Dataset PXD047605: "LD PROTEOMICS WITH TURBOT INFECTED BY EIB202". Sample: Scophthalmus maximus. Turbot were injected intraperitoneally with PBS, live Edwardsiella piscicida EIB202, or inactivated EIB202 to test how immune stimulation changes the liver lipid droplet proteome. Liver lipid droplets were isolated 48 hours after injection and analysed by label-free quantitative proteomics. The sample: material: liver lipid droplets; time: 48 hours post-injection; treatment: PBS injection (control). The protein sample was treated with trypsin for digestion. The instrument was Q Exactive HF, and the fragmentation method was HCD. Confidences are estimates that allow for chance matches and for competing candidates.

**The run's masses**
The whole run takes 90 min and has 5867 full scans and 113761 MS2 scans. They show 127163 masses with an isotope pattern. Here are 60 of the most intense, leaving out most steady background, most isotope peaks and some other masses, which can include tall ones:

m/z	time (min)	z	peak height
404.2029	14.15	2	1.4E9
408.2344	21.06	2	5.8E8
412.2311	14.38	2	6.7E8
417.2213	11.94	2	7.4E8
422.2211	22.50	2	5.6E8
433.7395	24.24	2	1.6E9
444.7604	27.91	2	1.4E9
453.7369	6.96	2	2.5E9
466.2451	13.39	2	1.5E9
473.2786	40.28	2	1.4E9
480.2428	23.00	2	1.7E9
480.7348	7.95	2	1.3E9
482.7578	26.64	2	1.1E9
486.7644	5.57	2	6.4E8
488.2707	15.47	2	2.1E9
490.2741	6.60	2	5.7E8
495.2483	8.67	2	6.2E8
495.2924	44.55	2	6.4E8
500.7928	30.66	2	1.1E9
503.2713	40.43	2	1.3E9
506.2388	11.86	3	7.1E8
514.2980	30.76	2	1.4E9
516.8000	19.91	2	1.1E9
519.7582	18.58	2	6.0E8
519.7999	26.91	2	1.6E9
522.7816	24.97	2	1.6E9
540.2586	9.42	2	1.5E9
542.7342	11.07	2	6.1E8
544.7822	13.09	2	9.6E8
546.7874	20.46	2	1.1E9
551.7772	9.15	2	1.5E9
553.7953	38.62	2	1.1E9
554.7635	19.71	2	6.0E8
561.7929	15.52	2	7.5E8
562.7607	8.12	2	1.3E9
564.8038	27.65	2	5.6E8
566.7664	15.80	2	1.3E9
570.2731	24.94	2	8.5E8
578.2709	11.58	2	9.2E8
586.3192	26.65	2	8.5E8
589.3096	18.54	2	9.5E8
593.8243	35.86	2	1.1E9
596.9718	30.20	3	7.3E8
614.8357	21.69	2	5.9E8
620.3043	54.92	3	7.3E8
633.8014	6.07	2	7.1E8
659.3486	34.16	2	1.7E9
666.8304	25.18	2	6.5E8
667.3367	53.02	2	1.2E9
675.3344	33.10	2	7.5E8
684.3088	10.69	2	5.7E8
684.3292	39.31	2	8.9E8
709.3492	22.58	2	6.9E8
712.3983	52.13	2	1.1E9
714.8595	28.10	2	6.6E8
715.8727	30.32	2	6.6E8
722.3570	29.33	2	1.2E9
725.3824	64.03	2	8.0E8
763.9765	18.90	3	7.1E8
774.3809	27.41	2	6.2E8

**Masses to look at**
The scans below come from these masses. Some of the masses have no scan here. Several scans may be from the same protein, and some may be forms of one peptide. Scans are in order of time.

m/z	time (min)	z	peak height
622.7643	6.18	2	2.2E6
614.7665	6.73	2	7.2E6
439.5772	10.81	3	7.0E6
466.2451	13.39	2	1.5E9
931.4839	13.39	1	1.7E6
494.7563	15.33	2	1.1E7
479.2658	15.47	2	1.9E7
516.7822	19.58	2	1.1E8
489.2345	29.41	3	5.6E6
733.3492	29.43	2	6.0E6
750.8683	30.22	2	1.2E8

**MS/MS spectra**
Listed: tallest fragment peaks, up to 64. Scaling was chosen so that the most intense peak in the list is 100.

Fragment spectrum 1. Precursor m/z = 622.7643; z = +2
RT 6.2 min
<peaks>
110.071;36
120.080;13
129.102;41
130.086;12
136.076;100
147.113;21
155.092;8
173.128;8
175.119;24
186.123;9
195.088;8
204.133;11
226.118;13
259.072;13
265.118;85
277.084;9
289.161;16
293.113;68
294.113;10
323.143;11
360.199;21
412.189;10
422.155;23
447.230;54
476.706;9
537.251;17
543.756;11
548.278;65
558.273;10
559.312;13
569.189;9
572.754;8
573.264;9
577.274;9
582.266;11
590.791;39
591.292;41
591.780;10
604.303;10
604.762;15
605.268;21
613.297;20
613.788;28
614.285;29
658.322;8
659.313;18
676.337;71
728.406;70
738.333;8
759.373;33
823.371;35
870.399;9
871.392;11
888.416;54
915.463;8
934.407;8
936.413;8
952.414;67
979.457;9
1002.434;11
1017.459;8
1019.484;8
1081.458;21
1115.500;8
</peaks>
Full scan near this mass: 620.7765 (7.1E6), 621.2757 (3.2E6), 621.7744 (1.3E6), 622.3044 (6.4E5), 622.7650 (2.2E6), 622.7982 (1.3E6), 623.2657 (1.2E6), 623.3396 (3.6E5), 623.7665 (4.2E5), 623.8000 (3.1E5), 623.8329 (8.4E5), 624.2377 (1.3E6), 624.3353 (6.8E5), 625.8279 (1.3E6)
Fragment ions: 175.119 [y1], 289.161 [y2], 360.199 [y3], 447.230 [y4], 548.278 [y5], 676.337 [y6], 823.371 [y7], 412.189 [y7++], 952.414 [y8], 476.706 [y8++], 1081.458 [y9], 293.113 [b2], 422.155 [b3], 569.189 [b4], 658.322 [y6-H2O], 659.313 [y6-NH3], 759.373 [y7-CH4SO], 888.416 [y8-CH4SO], 934.407 [y8-H2O], 1017.459 [y9-CH4SO], 265.118 [a2], 259.072 [int EM(+15.99)-H2O], 277.084 [int EM(+15.99)], 136.076 [immonium Y]
Putative IDs:
1. YEEM(+15.99)QTSANR (confident)

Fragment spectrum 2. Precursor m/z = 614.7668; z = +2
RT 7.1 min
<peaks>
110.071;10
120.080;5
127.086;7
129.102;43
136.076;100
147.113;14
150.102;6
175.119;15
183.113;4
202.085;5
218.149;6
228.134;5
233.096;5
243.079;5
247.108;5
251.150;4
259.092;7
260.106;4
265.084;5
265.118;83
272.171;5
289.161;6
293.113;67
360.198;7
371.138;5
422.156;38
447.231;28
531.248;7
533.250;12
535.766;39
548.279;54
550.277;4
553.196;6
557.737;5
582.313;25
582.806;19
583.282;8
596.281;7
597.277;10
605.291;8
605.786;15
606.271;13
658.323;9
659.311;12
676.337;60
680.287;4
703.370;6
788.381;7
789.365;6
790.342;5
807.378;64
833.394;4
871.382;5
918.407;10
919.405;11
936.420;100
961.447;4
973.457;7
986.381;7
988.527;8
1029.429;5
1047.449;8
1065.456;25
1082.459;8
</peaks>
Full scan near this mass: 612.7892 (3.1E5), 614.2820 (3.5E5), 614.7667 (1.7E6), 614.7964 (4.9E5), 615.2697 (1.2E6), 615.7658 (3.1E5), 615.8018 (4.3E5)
Compared with scan 1, the neutral mass is about 16.00 Da lighter. The peaks in common include scan 1's b2, b3, y1, y2, y3, y4, y5 and y6. Shifted by that mass: that scan's b4 to 553.196, y7 to 807.378, y8 to 936.420, y9 to 1065.456.
Fragment ions: 175.119 [y1], 289.161 [y2], 360.198 [y3], 447.231 [y4], 548.279 [y5], 676.337 [y6], 807.378 [y7], 936.420 [y8], 1065.456 [y9], 293.113 [b2], 422.156 [b3], 553.196 [b4], 531.248 [y5-NH3], 658.323 [y6-H2O], 659.311 [y6-NH3], 789.365 [y7-H2O], 918.407 [y8-H2O], 1047.449 [y9-H2O], 265.118 [a2], 259.092 [int EE], 260.106 [int MQ], 136.076 [immonium Y], 919.405 [y8-H2O 13C]
Putative IDs:
1. YEEMQTSANR (confident)

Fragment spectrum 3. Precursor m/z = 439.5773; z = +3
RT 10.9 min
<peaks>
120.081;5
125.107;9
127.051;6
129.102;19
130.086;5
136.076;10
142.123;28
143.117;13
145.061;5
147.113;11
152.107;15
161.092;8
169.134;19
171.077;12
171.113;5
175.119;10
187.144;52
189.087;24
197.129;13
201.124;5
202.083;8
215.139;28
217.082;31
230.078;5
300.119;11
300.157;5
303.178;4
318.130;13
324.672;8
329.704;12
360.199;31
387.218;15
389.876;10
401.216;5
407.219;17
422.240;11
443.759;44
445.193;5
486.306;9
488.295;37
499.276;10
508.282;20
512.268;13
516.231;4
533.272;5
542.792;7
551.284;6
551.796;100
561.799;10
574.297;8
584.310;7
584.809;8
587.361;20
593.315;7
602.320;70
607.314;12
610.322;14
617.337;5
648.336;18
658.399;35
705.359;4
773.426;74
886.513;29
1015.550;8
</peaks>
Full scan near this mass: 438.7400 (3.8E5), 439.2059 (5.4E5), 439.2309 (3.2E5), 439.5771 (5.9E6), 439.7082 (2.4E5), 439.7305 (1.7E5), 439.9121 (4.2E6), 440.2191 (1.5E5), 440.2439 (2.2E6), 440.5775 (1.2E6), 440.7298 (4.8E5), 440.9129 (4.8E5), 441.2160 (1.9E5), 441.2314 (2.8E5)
Fragment ions: 175.119 [y1], 303.178 [y2], 360.199 [y3], 488.295 [y4], 587.361 [y5], 658.399 [y6], 329.704 [y6++], 773.426 [y7], 387.218 [y7++], 886.513 [y8], 443.759 [y8++], 1015.550 [y9], 508.282 [y9++], 551.796 [y10++], 602.320 [y11++], 215.139 [b2], 499.276 [y9-H2O++], 542.792 [y10-H2O++], 593.315 [y11-H2O++], 197.129 [b2-H2O], 187.144 [a2], 143.117 [int AV-CO], 161.092 [int TS-CO], 171.077 [int TS-H2O], 171.113 [int AV], 189.087 [int TS], 217.082 [int SE], 300.119 [int TSE-H2O], 300.157 [int IDA], 318.130 [int TSE], 445.193 [int SEID]
Putative IDs:
1. LTSEIDAVKGQR (confident)

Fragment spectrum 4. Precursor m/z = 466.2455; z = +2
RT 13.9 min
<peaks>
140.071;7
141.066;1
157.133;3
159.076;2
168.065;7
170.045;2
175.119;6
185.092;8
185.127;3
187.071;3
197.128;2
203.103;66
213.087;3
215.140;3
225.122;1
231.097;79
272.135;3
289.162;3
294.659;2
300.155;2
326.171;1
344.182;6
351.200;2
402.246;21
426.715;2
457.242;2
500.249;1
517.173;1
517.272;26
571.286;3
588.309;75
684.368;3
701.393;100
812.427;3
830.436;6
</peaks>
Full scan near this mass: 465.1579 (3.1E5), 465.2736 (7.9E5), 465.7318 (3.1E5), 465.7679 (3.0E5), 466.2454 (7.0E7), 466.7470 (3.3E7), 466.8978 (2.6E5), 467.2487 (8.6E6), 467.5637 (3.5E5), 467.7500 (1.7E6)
Fragment ions: 175.119 [y1], 289.162 [y2], 402.246 [y3], 517.272 [y4], 588.309 [y5], 294.659 [y5++], 701.393 [y6], 351.200 [y6++], 830.436 [y7], 231.097 [b2], 344.182 [b3], 272.135 [y2-NH3], 500.249 [y4-NH3], 571.286 [y5-NH3], 684.368 [y6-NH3], 812.427 [y7-H2O], 213.087 [b2-H2O], 326.171 [b3-H2O], 203.103 [a2], 457.242 [precursor-H2O++], 157.133 [int IA-CO], 159.076 [int AD-CO], 185.127 [int IA], 187.071 [int AD], 300.155 [int IAD]
Putative IDs:
1. TEIADLNR (confident)

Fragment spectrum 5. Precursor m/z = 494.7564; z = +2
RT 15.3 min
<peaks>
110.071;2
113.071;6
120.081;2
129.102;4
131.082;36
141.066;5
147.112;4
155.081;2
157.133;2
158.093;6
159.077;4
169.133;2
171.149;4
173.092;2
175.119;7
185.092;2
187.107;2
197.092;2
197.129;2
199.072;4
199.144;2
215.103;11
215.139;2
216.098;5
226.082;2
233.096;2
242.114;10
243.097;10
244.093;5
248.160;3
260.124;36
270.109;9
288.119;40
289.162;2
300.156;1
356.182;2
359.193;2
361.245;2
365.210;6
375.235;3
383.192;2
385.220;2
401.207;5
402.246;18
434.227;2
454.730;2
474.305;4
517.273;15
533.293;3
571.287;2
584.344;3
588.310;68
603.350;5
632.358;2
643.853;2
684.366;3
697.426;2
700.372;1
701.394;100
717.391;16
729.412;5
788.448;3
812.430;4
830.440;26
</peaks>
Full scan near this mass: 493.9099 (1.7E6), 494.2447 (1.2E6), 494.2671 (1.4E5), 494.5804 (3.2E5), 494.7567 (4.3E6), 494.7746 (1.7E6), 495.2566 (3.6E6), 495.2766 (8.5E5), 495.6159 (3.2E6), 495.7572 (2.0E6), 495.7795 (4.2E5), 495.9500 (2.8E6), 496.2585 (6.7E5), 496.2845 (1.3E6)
Relative to scan 4, the neutral mass is about 57.02 Da heavier. Shared peaks include scan 4's y1, y2, y3, y4, y5, y6 and y7. Moved by the same mass: that scan's b2 to 288.119, b3 to 401.207.
Fragment ions: 175.119 [y1], 289.162 [y2], 402.246 [y3], 517.273 [y4], 588.310 [y5], 701.394 [y6], 830.440 [y7], 159.077 [b1], 288.119 [b2], 401.207 [b3], 158.093 [y1-NH3], 385.220 [y3-NH3], 571.287 [y5-NH3], 684.366 [y6-NH3], 812.430 [y7-H2O], 270.109 [b2-H2O], 383.192 [b3-H2O], 131.082 [a1], 260.124 [a2], 300.156 [int IAD]
Putative IDs:
1. (+57.02)-TEIADLNR (likely)

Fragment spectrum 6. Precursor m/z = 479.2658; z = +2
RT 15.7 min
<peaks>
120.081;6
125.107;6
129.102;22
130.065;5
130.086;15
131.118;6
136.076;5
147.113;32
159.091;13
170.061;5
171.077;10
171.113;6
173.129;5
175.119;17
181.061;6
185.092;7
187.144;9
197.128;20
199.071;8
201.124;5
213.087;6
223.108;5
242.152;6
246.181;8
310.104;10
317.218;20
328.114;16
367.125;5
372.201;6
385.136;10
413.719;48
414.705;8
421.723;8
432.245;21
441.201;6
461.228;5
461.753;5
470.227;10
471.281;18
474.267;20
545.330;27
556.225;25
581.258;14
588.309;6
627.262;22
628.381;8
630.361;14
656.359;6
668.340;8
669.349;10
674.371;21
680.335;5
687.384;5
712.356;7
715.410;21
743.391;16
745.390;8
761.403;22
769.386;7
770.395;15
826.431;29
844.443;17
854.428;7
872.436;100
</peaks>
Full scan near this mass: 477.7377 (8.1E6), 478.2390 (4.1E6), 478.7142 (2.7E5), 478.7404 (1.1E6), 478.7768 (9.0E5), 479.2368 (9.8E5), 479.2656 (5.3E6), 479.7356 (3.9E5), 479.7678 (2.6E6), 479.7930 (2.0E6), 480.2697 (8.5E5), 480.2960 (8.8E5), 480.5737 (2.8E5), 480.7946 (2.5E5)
Fragment ions: 147.113 [y1], 246.181 [y2], 317.218 [y3], 432.245 [y4], 545.330 [y5], 674.371 [y6], 761.403 [y7], 844.443 [y8], 197.128 [b2], 712.356 [b7], 129.102 [y1-H2O], 130.086 [y1-NH3], 656.359 [y6-H2O], 743.391 [y7-H2O], 372.201 [y7-H2O++], 826.431 [y8-H2O], 413.719 [y8-H2O++]
Putative IDs:
1. LT(-18.01)SEIDAVK (probable)
2. LTS(-18.01)EIDAVK (unlikely)
The peaks do not settle the modification site.

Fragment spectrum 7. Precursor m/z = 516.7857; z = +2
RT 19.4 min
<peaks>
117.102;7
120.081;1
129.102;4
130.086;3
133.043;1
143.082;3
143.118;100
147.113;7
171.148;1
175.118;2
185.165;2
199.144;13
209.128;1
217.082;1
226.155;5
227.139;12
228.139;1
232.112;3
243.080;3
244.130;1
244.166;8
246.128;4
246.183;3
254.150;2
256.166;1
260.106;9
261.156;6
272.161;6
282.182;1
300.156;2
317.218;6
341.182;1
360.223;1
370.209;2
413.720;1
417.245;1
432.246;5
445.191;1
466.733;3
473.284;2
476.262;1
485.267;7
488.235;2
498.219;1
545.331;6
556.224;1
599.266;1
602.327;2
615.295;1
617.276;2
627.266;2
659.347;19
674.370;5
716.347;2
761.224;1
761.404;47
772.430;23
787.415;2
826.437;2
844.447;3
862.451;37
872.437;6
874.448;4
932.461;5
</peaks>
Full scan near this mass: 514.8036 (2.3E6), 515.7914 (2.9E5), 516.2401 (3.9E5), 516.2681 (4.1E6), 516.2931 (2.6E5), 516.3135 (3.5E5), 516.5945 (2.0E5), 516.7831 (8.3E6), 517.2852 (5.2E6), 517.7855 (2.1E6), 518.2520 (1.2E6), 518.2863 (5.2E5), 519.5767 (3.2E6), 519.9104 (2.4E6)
Compared with scan 6, the neutral mass is about 75.04 Da heavier. Shared peaks include scan 6's y1, y2, y3, y4, y5, y6 and y7. Moved by the same mass: that scan's b2 to 272.161.
Fragment ions: 147.113 [y1], 246.183 [y2], 317.218 [y3], 432.246 [y4], 545.331 [y5], 674.370 [y6], 761.404 [y7], 862.451 [y8], 272.161 [b2], 488.235 [b4], 716.347 [b6], 129.102 [y1-H2O], 130.086 [y1-NH3], 844.447 [y8-H2O], 254.150 [b2-H2O], 341.182 [b3-H2O], 143.118 [a1], 244.166 [a2], 217.082 [int SE], 300.156 [int IDA], 445.191 [int SEID]
Putative IDs:
1. (+57.02)-LTSEIDAVK (probable)

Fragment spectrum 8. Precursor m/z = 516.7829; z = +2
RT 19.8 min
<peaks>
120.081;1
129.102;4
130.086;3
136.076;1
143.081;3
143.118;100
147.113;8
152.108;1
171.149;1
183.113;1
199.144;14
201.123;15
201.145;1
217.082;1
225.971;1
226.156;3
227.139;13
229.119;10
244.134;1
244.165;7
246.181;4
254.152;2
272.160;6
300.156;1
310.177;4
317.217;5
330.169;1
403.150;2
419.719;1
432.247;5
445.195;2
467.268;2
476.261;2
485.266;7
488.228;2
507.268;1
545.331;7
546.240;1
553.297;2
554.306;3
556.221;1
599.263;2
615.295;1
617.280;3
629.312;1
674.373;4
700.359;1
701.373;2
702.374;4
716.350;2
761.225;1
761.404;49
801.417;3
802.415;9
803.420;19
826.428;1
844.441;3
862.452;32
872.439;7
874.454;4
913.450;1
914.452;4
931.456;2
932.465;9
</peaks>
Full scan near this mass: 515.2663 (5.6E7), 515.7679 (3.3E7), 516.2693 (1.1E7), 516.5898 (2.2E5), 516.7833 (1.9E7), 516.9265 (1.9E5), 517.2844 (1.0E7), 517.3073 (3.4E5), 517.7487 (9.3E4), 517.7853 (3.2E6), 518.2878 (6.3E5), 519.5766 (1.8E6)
The same precursor as scan 7 and at about the same time. Shared peaks include that scan's y1, y2, y3, y4, y5, y6, y7 and y8.
Fragment ions: 147.113 [y1], 246.181 [y2], 317.217 [y3], 432.247 [y4], 545.331 [y5], 674.373 [y6], 761.404 [y7], 862.452 [y8], 272.160 [b2], 488.228 [b4], 716.350 [b6], 129.102 [y1-H2O], 130.086 [y1-NH3], 844.441 [y8-H2O], 254.152 [b2-H2O], 143.118 [a1], 244.165 [a2], 201.123 [int ID-CO], 217.082 [int SE], 229.119 [int ID], 300.156 [int IDA], 330.169 [int SEI], 445.195 [int SEID]
Putative IDs:
1. (+57.02)-LTSEIDAVK (probable)

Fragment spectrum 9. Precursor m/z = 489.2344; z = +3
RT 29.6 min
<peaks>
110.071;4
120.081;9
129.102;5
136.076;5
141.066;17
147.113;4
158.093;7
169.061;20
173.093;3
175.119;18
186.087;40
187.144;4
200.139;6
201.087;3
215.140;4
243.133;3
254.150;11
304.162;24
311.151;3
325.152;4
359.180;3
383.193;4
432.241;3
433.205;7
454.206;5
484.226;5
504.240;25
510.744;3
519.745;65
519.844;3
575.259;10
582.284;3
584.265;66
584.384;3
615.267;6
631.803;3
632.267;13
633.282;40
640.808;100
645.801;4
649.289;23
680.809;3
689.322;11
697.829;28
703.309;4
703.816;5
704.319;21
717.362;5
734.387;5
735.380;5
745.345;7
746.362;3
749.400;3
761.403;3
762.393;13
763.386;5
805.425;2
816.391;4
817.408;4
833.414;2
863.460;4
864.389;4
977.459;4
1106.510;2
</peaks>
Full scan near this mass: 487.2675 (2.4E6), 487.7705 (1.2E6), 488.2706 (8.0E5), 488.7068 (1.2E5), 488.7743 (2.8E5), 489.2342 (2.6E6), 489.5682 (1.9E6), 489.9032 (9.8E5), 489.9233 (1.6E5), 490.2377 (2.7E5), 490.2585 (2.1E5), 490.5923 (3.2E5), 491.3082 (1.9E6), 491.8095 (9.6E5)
Fragment ions: no assignments
Putative IDs: unknown

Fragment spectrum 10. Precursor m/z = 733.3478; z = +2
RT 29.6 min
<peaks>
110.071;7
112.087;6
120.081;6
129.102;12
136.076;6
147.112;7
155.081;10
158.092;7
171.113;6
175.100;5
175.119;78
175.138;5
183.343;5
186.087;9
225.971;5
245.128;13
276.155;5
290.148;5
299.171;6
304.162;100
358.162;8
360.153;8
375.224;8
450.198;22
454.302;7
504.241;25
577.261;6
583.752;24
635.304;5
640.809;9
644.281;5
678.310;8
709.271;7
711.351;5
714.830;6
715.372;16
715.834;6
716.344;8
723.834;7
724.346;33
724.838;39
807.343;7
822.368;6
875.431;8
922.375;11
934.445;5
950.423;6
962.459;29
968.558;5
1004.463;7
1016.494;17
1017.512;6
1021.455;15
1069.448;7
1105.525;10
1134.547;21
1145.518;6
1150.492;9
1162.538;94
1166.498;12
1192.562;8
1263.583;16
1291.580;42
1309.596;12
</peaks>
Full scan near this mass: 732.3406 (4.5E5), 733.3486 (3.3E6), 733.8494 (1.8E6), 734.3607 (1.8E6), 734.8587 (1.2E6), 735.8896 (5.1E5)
Fragment ions: 175.119 [y1], 304.162 [y2], 504.241 [y4], 1016.494 [y9], 640.809 [y11++], 186.087 [b2], 299.171 [b3], 450.198 [b4], 962.459 [b9], 1162.538 [b11], 1291.580 [b12], 1150.492 [y10-NH3], 1263.583 [y11-NH3], 1145.518 [b11-NH3], 158.092 [a2], 1134.547 [a11], 724.346 [precursor-H2O++], 724.838 [precursor-NH3++], 112.087 [immonium R-NH3]
Putative IDs:
1. ANLEAQIAEAEER with a sodium ion in place of a proton (+21.982 Da); the site is not settled (probable)

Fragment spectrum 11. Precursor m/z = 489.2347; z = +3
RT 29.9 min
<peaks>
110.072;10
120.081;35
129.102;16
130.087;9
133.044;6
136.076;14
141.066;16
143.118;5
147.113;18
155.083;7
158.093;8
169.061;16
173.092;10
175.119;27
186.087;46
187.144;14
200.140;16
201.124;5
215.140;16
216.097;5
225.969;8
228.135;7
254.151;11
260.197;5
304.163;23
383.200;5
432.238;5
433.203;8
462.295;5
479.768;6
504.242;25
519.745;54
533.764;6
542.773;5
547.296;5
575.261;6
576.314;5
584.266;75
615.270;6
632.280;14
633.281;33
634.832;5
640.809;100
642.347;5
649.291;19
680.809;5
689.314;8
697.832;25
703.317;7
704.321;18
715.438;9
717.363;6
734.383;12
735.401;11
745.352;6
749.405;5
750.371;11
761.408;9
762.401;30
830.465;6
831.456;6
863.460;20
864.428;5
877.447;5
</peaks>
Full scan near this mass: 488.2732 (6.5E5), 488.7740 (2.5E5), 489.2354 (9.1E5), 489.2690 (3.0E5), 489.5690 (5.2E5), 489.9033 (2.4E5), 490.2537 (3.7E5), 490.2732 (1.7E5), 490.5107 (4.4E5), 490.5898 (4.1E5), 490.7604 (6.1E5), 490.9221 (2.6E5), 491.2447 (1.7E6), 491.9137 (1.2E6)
Fragment ions: no assignments
Putative IDs: none found

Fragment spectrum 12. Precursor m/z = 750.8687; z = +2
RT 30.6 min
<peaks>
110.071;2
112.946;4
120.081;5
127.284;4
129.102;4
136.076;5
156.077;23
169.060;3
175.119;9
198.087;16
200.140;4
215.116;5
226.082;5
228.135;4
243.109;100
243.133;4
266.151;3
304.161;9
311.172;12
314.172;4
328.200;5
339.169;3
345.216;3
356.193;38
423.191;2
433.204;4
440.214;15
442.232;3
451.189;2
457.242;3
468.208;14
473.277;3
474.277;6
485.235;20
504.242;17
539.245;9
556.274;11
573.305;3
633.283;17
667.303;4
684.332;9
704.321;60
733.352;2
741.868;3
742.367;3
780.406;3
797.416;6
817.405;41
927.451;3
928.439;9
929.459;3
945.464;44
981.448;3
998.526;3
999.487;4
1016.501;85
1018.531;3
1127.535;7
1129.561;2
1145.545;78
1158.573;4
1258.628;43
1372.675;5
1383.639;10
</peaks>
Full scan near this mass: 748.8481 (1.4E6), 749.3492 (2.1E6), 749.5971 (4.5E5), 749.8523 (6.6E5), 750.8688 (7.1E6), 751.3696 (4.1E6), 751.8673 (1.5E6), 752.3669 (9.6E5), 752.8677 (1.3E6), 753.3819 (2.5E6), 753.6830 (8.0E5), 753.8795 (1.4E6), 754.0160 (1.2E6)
Fragment ions: 175.119 [y1], 304.161 [y2], 433.204 [y3], 504.242 [y4], 633.283 [y5], 704.321 [y6], 817.405 [y7], 945.464 [y8], 1016.501 [y9], 1145.545 [y10], 1258.628 [y11], 1372.675 [y12], 243.109 [b2], 356.193 [b3], 485.235 [b4], 556.274 [b5], 684.332 [b6], 797.416 [b7], 927.451 [y8-H2O], 928.439 [y8-NH3], 1127.535 [y10-H2O], 226.082 [b2-NH3], 339.169 [b3-NH3], 468.208 [b4-NH3], 539.245 [b5-NH3], 667.303 [b6-NH3], 215.116 [a2], 328.200 [a3], 457.242 [a4], 741.868 [precursor-H2O++], 200.140 [int NL-CO], 228.135 [int NL], 243.133 [int LE], 314.172 [int LEA], 442.232 [int LEAQ], 742.367 [precursor-H2O++ 13C]
Putative IDs:
1. (+57.02)-ANLEAQIAEAEER (possible)

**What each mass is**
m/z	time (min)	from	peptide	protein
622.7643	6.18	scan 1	YEEM(+15.99)QTSANR	Keratin 8 (A0A8D2ZVV4) (or a close relative)
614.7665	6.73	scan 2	YEEMQTSANR	Keratin 8 (A0A8D2ZVV4) (or a close relative)
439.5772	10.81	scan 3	LTSEIDAVKGQR	Keratin 8 (A0A8D2ZVV4) (or a close relative)
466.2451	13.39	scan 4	TEIADLNR	Keratin 8 (A0A8D2ZVV4) (or a close relative)
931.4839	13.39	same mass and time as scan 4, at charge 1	TEIADLNR	Keratin 8 (A0A8D2ZVV4) (or a close relative)
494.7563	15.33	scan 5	(+57.02)-TEIADLNR (uncertain)	Keratin 8 (A0A8D2ZVV4) (or a close relative), if the peptide is right
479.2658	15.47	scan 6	LT(-18.01)SEIDAVK (site uncertain)	Keratin 8 (A0A8D2ZVV4) (or a close relative)
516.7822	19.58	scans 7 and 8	(+57.02)-LTSEIDAVK	Keratin 8 (A0A8D2ZVV4) (or a close relative)
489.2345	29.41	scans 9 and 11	not assigned	-
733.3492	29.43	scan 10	ANLEAQIAEAEER plus a sodium ion in place of a proton (+21.982 Da), site not determined	Keratin 8 (A0A8D2ZVV4) (or a close relative)
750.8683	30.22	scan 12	(+57.02)-ANLEAQIAEAEER (only a guess)	Keratin 8 (A0A8D2ZVV4) (or a close relative), if the peptide is right

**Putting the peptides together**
- Scans 1, 2, 3, 4, 6, 7, 8 and 10: 5 peptides of Keratin 8 (LOC118316376, A0A8D2ZVV4). These scans cover residues 413-422, 432-439 and 444-468 of its 639 residues. Scans 5 and 12 may belong here too.